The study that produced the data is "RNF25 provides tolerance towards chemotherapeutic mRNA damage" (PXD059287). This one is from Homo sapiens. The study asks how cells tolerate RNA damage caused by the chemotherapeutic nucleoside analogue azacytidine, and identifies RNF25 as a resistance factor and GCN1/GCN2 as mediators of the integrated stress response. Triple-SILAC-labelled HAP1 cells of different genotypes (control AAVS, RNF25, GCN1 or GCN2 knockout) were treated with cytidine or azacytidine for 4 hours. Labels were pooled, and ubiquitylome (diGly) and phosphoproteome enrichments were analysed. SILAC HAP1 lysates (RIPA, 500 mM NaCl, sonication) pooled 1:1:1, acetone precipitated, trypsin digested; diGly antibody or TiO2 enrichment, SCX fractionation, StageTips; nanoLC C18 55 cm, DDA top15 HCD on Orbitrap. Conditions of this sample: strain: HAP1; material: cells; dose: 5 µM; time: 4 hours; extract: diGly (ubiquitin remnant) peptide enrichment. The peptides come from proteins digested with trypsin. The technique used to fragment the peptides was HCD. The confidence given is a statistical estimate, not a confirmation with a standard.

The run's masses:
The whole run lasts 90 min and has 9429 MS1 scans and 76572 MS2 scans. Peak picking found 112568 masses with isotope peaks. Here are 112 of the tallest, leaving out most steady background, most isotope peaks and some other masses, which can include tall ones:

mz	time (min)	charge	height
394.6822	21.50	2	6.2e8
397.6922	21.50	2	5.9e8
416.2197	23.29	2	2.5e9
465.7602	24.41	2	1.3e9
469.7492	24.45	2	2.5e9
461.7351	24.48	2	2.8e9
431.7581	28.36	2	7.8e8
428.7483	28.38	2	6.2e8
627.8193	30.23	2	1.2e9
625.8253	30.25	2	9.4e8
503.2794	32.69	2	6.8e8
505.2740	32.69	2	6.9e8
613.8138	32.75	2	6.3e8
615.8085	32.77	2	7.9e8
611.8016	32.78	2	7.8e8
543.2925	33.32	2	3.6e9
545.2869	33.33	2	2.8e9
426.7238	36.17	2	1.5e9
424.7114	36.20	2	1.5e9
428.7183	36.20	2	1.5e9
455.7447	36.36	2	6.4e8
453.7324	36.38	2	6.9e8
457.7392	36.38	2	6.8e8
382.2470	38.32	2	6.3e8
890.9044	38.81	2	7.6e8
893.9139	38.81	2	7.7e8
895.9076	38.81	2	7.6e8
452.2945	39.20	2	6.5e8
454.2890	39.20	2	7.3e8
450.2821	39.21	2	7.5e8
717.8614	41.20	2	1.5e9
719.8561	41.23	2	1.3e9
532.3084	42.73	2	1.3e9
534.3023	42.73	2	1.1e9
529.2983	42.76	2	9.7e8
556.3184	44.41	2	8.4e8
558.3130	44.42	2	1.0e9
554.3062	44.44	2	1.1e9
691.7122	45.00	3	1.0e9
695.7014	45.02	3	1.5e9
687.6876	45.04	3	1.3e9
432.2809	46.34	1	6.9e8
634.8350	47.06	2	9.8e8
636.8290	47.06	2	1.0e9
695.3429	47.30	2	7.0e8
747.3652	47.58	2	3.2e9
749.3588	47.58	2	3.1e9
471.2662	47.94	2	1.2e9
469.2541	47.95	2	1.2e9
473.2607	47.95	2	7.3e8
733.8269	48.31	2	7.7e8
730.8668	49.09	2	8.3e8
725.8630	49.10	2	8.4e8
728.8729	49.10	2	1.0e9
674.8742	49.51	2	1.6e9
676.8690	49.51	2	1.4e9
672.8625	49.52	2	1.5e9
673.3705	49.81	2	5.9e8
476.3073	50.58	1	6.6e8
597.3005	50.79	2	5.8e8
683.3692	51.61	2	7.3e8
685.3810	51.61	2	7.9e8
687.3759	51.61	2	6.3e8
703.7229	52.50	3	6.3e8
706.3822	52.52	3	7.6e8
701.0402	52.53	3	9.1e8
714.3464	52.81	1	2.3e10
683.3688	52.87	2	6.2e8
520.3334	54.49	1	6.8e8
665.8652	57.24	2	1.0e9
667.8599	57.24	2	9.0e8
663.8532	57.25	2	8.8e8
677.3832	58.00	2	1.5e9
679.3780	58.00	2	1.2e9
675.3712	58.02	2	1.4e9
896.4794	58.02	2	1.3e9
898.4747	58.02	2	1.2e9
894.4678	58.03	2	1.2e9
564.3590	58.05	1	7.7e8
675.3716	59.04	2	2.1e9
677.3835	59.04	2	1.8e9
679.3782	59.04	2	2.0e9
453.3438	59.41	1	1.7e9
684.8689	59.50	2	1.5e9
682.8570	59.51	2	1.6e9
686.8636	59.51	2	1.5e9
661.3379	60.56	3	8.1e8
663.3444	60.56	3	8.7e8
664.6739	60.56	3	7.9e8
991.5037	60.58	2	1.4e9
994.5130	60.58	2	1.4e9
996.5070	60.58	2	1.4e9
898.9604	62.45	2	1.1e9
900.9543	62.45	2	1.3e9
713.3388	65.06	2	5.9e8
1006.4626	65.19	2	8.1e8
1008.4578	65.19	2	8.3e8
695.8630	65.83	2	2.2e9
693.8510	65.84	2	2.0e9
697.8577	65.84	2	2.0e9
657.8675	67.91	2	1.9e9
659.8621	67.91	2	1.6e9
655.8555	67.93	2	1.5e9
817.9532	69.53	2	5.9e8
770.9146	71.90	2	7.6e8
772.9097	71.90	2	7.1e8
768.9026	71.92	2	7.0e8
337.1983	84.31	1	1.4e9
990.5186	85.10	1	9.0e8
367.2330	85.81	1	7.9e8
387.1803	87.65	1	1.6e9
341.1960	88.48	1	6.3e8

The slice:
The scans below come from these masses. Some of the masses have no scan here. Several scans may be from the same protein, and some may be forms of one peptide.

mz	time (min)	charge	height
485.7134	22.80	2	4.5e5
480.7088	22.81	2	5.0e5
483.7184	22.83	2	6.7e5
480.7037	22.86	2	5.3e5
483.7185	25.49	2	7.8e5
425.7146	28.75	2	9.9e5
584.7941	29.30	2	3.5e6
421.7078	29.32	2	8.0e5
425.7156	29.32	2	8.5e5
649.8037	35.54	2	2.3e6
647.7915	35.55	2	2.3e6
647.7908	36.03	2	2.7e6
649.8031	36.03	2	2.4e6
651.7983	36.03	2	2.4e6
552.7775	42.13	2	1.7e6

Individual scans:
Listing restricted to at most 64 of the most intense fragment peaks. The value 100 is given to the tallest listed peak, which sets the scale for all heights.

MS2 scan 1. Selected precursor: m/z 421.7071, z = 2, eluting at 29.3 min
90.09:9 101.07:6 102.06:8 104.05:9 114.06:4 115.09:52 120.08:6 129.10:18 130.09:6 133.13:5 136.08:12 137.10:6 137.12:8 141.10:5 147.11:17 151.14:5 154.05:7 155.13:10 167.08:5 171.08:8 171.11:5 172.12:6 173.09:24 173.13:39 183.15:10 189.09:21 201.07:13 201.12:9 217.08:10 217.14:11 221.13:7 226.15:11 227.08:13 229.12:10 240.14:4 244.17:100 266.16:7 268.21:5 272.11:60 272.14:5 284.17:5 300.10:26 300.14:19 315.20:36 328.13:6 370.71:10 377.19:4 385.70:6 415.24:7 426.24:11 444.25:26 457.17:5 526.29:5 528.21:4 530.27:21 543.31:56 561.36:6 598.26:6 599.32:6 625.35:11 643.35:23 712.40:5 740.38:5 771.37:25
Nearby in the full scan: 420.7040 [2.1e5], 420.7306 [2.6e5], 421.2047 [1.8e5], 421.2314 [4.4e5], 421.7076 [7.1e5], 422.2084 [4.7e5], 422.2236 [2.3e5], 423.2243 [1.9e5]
Rank 1: AC[+125.0477]VEAPK - strong
Protein: Phosphoribosylformylglycinamidine synthase (PFAS, O15067)
Fragment annotation: y1 (147.11), y2 (244.17), y3 (315.20), y4 (444.25), y5 (543.31), y6 (771.37), b2 (300.10), b4 (528.21), y1-H2O (129.10), y1-NH3 (130.09), y2-H2O (226.15), y4-H2O (426.24), y5-NH3 (526.29), y6-H2O^2+ (377.19), a2 (272.11), internal VE-CO (201.12), internal VE (229.12), internal C[+125.0477]V-CO (300.14), internal C[+125.0477]V (328.13), internal C[+125.0477]VE (457.17), immonium E (102.06)

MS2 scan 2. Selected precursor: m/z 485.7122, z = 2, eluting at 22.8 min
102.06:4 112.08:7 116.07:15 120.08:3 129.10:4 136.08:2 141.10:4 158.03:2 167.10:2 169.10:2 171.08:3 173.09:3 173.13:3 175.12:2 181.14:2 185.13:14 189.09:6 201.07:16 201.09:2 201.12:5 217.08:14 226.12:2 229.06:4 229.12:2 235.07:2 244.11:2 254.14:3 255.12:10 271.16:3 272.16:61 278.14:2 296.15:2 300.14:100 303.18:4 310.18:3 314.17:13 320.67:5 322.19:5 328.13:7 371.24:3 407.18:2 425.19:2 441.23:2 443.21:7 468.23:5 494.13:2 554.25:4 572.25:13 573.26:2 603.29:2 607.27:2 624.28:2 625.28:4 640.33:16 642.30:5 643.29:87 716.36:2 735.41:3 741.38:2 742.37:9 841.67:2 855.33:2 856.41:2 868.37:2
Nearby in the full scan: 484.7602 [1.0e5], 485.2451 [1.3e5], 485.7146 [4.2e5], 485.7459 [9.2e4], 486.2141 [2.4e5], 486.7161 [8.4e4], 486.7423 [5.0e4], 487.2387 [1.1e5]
Rank 1: C[+125.0477]VAEEER[+10.0083] - strong
Protein: Phosphoribosylformylglycinamidine synthase (PFAS, O15067)
Fragment annotation: y1 (185.13), y2 (314.17), y3 (443.21), y4 (572.25), y5 (643.29), y6 (742.37), b2 (328.13), y4-H2O (554.25), y5-H2O (625.28), a1 (201.07), a2 (300.14), internal AE-CO (173.09), internal AE (201.09), immonium E (102.06)

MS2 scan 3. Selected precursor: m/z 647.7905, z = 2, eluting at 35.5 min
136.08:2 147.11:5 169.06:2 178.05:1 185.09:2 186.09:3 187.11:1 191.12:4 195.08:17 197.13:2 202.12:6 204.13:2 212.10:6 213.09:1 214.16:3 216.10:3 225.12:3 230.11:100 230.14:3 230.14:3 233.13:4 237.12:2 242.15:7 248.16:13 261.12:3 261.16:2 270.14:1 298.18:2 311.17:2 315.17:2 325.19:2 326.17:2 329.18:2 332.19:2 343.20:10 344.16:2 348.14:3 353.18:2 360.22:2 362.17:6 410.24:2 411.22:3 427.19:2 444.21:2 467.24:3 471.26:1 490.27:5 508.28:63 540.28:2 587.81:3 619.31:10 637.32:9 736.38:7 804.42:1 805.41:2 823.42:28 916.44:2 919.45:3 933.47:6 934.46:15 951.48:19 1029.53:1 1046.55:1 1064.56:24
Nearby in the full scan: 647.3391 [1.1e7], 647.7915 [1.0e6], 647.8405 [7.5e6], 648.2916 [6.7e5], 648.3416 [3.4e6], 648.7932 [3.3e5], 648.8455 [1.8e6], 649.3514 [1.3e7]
Rank 1: FC[+125.0477]DNSSAIQGK - strong
Protein: Phosphoribosylformylglycinamidine synthase (PFAS, O15067)
Fragment annotation: y1 (147.11), y2 (204.13), y3 (332.19), y8 (804.42), y9 (919.45), y2-NH3 (187.11), y3-NH3 (315.17), a2 (348.14)
Probably co-isolated: TQIQSVEPYTK [z=2] - b2 (230.11), y2 (248.16), b3 (343.20), y3 (411.22), b4 (471.26), y4 (508.28), y5 (637.32), y6 (736.38), y7 (823.42), y8 (951.48), y9 (1064.56)

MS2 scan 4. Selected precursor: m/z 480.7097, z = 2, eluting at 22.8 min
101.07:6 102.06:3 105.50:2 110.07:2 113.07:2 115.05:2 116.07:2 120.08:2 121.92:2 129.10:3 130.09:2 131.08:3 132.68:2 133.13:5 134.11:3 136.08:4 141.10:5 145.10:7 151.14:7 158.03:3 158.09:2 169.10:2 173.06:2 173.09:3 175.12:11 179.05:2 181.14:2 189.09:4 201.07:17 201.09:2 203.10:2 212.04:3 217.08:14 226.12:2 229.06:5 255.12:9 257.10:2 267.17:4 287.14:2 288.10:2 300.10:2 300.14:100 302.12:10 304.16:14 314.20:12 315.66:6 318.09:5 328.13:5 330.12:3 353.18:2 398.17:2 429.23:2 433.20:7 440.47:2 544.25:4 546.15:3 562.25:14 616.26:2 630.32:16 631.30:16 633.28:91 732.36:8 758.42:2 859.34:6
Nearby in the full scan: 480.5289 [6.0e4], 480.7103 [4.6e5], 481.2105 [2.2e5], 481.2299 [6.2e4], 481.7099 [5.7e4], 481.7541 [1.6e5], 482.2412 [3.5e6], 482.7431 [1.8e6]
Compared with scan 2, the neutral mass is about 10.00 Da lighter. Shared peaks include scan 2's b2. Shifted by that mass: scan 2's y1 to 175.12, y2 to 304.16, y3 to 433.20, y4 to 562.25, y5 to 633.28.
Rank 1: C[+125.0477]VAEEER - strong
Protein: Phosphoribosylformylglycinamidine synthase (PFAS, O15067)
Fragment annotation: y1 (175.12), y2 (304.16), y3 (433.20), y4 (562.25), y5 (633.28), y6 (732.36), b2 (328.13), y1-NH3 (158.09), y2-NH3 (287.14), y5-NH3 (616.26), a1 (201.07), a2 (300.14), internal AE-CO (173.09), internal AE (201.09), immonium E (102.06)

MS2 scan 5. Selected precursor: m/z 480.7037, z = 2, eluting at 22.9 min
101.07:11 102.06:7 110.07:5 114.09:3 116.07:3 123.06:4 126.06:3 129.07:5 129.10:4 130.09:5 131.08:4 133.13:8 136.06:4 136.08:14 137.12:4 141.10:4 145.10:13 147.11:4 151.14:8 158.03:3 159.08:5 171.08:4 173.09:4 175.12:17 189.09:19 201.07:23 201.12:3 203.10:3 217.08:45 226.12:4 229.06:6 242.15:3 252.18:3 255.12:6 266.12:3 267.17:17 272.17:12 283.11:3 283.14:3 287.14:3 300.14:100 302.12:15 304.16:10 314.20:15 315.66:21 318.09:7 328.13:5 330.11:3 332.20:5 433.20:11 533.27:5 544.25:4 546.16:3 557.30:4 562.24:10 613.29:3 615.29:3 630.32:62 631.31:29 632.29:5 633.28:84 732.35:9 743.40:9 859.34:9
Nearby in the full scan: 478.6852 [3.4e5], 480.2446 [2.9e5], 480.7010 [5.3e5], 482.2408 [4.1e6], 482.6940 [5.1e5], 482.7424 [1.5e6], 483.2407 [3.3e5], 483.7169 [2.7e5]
Same precursor as scan 4 and at about the same time. The peaks in common include scan 4's b2, y1, y2, y3, y4, y5 and y6.
Rank 1: C[+125.0477]VAEEER - strong
Protein: Phosphoribosylformylglycinamidine synthase (PFAS, O15067)
Fragment annotation: y1 (175.12), y2 (304.16), y3 (433.20), y4 (562.24), y5 (633.28), y6 (732.35), b2 (328.13), y2-NH3 (287.14), y4-H2O (544.25), a1 (201.07), a2 (300.14), immonium E (102.06)

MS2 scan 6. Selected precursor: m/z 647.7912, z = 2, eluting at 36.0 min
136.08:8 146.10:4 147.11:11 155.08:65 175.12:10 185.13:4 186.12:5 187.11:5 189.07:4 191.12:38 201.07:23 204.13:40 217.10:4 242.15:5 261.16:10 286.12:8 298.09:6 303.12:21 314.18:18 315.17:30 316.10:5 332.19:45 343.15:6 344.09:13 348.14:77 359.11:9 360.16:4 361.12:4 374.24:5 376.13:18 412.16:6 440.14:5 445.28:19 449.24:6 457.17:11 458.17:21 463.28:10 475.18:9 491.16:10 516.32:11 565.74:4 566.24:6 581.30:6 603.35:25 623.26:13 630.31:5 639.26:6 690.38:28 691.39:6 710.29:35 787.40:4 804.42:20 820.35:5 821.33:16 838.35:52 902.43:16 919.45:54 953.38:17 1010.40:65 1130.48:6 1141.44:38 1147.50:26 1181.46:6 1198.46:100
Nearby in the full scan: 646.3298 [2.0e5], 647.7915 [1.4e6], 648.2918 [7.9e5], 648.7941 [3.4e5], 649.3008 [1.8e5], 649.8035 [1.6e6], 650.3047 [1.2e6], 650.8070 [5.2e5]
The same precursor as scan 3. The peaks in common include scan 3's y1, y2, y3, y8 and y9.
Rank 1: FC[+125.0477]DNSSAIQGK - strong
Protein: Phosphoribosylformylglycinamidine synthase (PFAS, O15067)
Fragment annotation: y1 (147.11), y2 (204.13), y3 (332.19), y4 (445.28), y5 (516.32), y6 (603.35), y7 (690.38), y8 (804.42), y9 (919.45), y10 (1147.50), b2 (376.13), b3 (491.16), y2-H2O (186.12), y2-NH3 (187.11), y3-H2O (314.18), y3-NH3 (315.17), y8-NH3 (787.40), y9-NH3 (902.43), y10-NH3 (1130.48), y10-NH3^2+ (565.74), a2 (348.14), y10-NH3^2+ isotope (566.24)

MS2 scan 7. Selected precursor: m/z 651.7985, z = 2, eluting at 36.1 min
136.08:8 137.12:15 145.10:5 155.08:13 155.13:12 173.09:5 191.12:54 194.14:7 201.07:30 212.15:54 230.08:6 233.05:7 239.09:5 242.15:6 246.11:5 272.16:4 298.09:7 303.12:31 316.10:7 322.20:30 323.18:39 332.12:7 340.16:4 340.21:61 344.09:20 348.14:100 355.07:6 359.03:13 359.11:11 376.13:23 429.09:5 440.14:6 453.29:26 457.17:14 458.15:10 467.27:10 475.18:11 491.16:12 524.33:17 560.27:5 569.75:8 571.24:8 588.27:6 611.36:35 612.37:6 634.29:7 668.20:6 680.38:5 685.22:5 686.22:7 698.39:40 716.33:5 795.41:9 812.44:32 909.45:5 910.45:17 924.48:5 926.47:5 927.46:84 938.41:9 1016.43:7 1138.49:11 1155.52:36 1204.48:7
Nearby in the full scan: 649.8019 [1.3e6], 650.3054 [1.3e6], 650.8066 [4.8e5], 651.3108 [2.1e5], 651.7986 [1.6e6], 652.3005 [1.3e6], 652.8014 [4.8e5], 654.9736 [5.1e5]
Compared with scan 6, this peptide measures about 8.01 Da heavier. Shared peaks include that scan's b2 and b3. Moved by the same mass: that scan's y1 to 155.13, y2 to 212.15, y3 to 340.21, y4 to 453.29, y5 to 524.33.
Rank 1: FC[+125.0477]DNSSAIQGK[+8.0142] - strong
Protein: Phosphoribosylformylglycinamidine synthase (PFAS, O15067)
Fragment annotation: y1 (155.13), y2 (212.15), y3 (340.21), y4 (453.29), y5 (524.33), y6 (611.36), y7 (698.39), y8 (812.44), y9 (927.46), y10 (1155.52), b2 (376.13), b3 (491.16), y1-H2O (137.12), y2-H2O (194.14), y3-H2O (322.20), y3-NH3 (323.18), y7-H2O (680.38), y8-NH3 (795.41), y9-H2O (909.45), y10-NH3 (1138.49), y10-NH3^2+ (569.75), a2 (348.14), internal DN (230.08), internal IQ (242.15), internal SSA (246.11), internal SAI (272.16), internal C[+125.0477]D-CO (316.10), internal C[+125.0477]D (344.09)

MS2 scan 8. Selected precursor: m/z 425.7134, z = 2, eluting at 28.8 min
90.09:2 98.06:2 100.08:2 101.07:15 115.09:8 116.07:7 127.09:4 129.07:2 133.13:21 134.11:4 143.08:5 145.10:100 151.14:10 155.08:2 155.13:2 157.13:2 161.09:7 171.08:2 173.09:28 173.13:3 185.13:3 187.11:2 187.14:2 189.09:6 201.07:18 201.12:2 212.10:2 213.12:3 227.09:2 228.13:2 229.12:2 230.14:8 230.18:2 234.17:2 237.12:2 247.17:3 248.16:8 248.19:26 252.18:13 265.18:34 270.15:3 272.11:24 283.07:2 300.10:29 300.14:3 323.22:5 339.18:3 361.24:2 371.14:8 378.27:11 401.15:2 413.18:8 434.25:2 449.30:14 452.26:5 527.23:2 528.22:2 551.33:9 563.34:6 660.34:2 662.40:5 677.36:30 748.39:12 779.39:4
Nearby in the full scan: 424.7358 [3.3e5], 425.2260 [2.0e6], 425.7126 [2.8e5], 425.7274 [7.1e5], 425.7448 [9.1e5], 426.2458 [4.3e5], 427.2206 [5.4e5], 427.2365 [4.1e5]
Compared with scan 1, the neutral mass is about 8.01 Da heavier. The peaks in common include that scan's b2. Moved by the same mass: that scan's y1 to 155.13, y2 to 252.18, y3 to 323.22, y4 to 452.26, y5 to 551.33.
Rank 1: AC[+125.0477]VEAPK[+8.0142] - strong
Protein: Phosphoribosylformylglycinamidine synthase (PFAS, O15067)
Fragment annotation: y1 (155.13), y2 (252.18), y3 (323.22), y4 (452.26), y5 (551.33), y6 (779.39), b2 (300.10), y2-H2O (234.17), y4-H2O (434.25), a2 (272.11)

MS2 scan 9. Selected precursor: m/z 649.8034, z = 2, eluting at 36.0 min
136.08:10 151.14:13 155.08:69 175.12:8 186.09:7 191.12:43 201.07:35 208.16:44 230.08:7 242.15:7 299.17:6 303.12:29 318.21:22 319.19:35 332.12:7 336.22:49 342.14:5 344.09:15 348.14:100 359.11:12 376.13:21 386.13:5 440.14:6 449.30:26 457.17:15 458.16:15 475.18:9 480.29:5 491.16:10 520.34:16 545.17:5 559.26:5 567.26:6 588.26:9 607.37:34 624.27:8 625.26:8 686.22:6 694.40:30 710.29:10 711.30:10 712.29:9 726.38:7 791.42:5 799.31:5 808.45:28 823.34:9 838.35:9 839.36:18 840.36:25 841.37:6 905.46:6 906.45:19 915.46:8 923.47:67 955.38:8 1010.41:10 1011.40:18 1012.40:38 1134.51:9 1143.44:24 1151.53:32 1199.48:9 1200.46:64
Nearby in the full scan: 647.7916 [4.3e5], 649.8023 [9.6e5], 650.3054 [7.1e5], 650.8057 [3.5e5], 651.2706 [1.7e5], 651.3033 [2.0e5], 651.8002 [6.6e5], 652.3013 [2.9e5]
Against scan 6, the neutral mass is about 4.02 Da heavier. The peaks in common include scan 6's b2 and b3. Shifted by that mass: scan 6's y1 to 151.14, y2 to 208.16, y3 to 336.22, y4 to 449.30, y5 to 520.34.
Rank 1: FC[+125.0477]DNSSAIQGK[+4.0251] - strong
Protein: Phosphoribosylformylglycinamidine synthase (PFAS, O15067)
Fragment annotation: y1 (151.14), y2 (208.16), y3 (336.22), y4 (449.30), y5 (520.34), y6 (607.37), y7 (694.40), y8 (808.45), y9 (923.47), y10 (1151.53), b2 (376.13), b3 (491.16), y3-H2O (318.21), y3-NH3 (319.19), y8-NH3 (791.42), y9-H2O (905.46), y9-NH3 (906.45), y10-NH3 (1134.51), a2 (348.14), internal QG (186.09), internal DN (230.08), internal IQ (242.15), internal IQG (299.17), internal C[+125.0477]D (344.09), internal C[+125.0477]DNS (545.17)

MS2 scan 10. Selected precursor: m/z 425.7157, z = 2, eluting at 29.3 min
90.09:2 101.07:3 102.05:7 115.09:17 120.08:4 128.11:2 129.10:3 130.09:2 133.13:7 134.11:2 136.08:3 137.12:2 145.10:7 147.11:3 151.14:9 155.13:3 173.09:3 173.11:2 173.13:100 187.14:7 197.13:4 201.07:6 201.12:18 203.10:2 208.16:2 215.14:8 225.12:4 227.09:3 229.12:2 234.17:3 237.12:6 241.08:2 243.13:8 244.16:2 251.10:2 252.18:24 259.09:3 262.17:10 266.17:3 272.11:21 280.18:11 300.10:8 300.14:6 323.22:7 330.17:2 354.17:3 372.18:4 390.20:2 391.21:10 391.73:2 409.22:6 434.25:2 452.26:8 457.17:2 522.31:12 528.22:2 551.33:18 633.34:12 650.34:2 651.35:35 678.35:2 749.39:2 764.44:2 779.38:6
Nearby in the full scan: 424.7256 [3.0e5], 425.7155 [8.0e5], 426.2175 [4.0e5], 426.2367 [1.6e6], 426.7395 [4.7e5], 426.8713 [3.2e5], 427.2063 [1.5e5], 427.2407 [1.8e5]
Same precursor as scan 8. The peaks in common include scan 8's b2, y1, y2, y3, y4, y5 and y6.
Rank 1: AC[+125.0477]VEAPK[+8.0142] - strong
Protein: Phosphoribosylformylglycinamidine synthase (PFAS, O15067)
Fragment annotation: y1 (155.13), y2 (252.18), y3 (323.22), y4 (452.26), y5 (551.33), y6 (779.38), y6^2+ (390.20), b2 (300.10), b4 (528.22), y1-H2O (137.12), y2-H2O (234.17), y4-H2O (434.25), a2 (272.11), internal C[+125.0477]VE (457.17), immonium E (102.05)

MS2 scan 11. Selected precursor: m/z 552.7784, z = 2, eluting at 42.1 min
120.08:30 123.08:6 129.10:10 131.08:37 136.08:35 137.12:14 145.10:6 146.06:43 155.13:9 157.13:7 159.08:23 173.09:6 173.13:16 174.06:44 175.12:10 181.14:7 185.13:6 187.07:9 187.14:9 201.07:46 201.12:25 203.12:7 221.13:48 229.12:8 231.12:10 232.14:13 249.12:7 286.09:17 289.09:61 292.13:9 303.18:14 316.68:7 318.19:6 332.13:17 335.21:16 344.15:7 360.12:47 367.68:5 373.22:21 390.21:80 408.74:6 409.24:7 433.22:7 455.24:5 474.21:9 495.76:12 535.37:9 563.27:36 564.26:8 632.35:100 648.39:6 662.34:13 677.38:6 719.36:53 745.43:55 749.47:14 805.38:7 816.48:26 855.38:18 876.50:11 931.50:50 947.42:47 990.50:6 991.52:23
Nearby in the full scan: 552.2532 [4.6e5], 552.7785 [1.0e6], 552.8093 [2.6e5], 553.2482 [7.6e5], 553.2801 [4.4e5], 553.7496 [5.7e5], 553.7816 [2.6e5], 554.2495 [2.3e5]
Rank 1: [+42.0106]-MDALK[+114.0429]SAGR - very strong
Protein: Low density lipoprotein receptor adapter protein 1 (LDLRAP1, Q5SW96)
Fragment annotation: y1 (175.12), y2 (232.14), y3 (303.18), y4 (390.21), y5 (632.35), y5^2+ (316.68), y6 (745.43), y6^2+ (373.22), y7 (816.48), y7^2+ (408.74), y8 (931.50), b1 (174.06), b2 (289.09), b3 (360.12), a1 (146.06), a3 (332.13), internal SA-CO (131.08), internal AL-CO (157.13), internal SA (159.08), internal AL (185.13), internal DA (187.07)

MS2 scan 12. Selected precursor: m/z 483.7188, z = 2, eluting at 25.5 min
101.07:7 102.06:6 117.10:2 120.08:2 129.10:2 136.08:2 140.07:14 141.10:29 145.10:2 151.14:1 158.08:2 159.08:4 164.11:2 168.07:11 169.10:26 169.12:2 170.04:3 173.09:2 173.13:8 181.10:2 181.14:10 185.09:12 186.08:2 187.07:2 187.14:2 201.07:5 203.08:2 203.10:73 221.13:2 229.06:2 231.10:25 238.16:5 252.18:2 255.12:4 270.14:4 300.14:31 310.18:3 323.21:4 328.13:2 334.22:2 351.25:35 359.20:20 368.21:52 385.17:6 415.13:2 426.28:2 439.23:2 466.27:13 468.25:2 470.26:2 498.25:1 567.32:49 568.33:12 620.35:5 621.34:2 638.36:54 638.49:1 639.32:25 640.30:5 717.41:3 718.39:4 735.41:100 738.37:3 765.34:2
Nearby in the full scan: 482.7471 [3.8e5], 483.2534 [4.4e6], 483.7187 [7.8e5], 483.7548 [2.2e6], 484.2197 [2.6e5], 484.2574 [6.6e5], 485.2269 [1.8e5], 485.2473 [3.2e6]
Relative to scan 4, the neutral mass is about 6.02 Da heavier. Shared peaks include scan 4's b2. Shifted by that mass: that scan's y1 to 181.14, y2 to 310.18, y3 to 439.23, y6 to 738.37.
Rank 1: C[+125.0477]VAEEER[+6.0201] - moderate
Protein: Phosphoribosylformylglycinamidine synthase (PFAS, O15067), if the peptide is right
Fragment annotation: y1 (181.14), y2 (310.18), y3 (439.23), y6 (738.37), b2 (328.13), y1-NH3 (164.11), a1 (201.07), a2 (300.14), immonium E (102.06)

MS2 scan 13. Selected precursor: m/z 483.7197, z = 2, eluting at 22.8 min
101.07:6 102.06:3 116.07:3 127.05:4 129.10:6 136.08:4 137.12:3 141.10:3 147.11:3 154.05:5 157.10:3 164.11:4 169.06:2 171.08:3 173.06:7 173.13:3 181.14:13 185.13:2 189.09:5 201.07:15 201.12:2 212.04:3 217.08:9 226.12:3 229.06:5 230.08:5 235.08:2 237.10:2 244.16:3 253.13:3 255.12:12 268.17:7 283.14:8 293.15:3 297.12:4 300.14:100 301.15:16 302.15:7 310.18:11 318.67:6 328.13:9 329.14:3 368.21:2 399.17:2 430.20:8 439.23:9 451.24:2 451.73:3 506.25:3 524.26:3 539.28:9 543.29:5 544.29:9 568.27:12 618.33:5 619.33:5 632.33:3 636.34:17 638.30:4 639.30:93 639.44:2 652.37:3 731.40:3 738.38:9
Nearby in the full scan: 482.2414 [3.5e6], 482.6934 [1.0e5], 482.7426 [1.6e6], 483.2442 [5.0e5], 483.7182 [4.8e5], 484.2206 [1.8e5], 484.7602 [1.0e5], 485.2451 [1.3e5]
Against scan 4, this peptide measures about 6.02 Da heavier. Shared peaks include scan 4's b2. Moved by the same mass: that scan's y1 to 181.14, y2 to 310.18, y3 to 439.23, y4 to 568.27, y5 to 639.30.
Rank 1: C[+125.0477]VAEEER[+6.0201] - strong
Protein: Phosphoribosylformylglycinamidine synthase (PFAS, O15067)
Fragment annotation: y1 (181.14), y2 (310.18), y3 (439.23), y4 (568.27), y5 (639.30), y6 (738.38), b2 (328.13), b3 (399.17), y1-NH3 (164.11), y2-NH3 (293.15), a1 (201.07), a2 (300.14), immonium E (102.06)

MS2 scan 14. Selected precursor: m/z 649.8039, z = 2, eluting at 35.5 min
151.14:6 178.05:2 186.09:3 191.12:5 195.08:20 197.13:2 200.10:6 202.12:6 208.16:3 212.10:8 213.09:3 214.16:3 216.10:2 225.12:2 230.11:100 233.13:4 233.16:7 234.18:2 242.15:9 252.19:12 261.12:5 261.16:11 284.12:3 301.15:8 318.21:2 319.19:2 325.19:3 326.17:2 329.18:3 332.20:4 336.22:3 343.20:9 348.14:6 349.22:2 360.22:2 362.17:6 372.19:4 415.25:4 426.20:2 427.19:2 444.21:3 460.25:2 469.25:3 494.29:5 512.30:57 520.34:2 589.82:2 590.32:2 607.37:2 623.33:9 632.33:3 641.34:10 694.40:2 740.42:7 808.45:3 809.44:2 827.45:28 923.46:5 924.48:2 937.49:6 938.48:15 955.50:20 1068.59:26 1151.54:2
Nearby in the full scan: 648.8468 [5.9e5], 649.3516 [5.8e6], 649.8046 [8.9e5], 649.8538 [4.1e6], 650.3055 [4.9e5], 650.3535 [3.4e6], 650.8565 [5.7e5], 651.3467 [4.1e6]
The same precursor as scan 9. Shared peaks include that scan's y1, y2, y3, y5, y6, y7, y8 and y10.
Rank 1: FC[+125.0477]DNSSAIQGK[+4.0251] - strong
Protein: Phosphoribosylformylglycinamidine synthase (PFAS, O15067)
Fragment annotation: y1 (151.14), y2 (208.16), y3 (336.22), y5 (520.34), y6 (607.37), y7 (694.40), y8 (808.45), y10 (1151.54), y3-H2O (318.21), y3-NH3 (319.19), a2 (348.14)

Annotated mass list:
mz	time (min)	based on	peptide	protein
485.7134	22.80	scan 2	C[+125.0477]VAEEER[+10.0083]	PFAS
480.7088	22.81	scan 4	C[+125.0477]VAEEER	PFAS
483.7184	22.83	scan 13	C[+125.0477]VAEEER[+6.0201]	PFAS
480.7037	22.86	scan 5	C[+125.0477]VAEEER	PFAS
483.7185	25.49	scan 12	C[+125.0477]VAEEER[+6.0201] (uncertain)	PFAS, if the peptide is right
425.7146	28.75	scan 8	AC[+125.0477]VEAPK[+8.0142]	PFAS
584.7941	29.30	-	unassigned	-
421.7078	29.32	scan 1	AC[+125.0477]VEAPK	PFAS
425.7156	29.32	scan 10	AC[+125.0477]VEAPK[+8.0142]	PFAS
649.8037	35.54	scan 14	FC[+125.0477]DNSSAIQGK[+4.0251]	PFAS
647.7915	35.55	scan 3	FC[+125.0477]DNSSAIQGK	PFAS
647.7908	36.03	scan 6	FC[+125.0477]DNSSAIQGK	PFAS
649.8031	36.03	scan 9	FC[+125.0477]DNSSAIQGK[+4.0251]	PFAS
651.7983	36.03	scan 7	FC[+125.0477]DNSSAIQGK[+8.0142]	PFAS
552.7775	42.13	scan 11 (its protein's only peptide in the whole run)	[+42.0106]-MDALK[+114.0429]SAGR	LDLRAP1 (rests on one peptide)

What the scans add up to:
- Scans 1, 2, 3, 4, 5, 6, 7, 8, 9, 10, 13 and 14: 3 peptides of Phosphoribosylformylglycinamidine synthase (PFAS, O15067). These scans cover residues 269-279, 501-507 and 1027-1033 of its 1338 residues. Scan 12 may belong here too.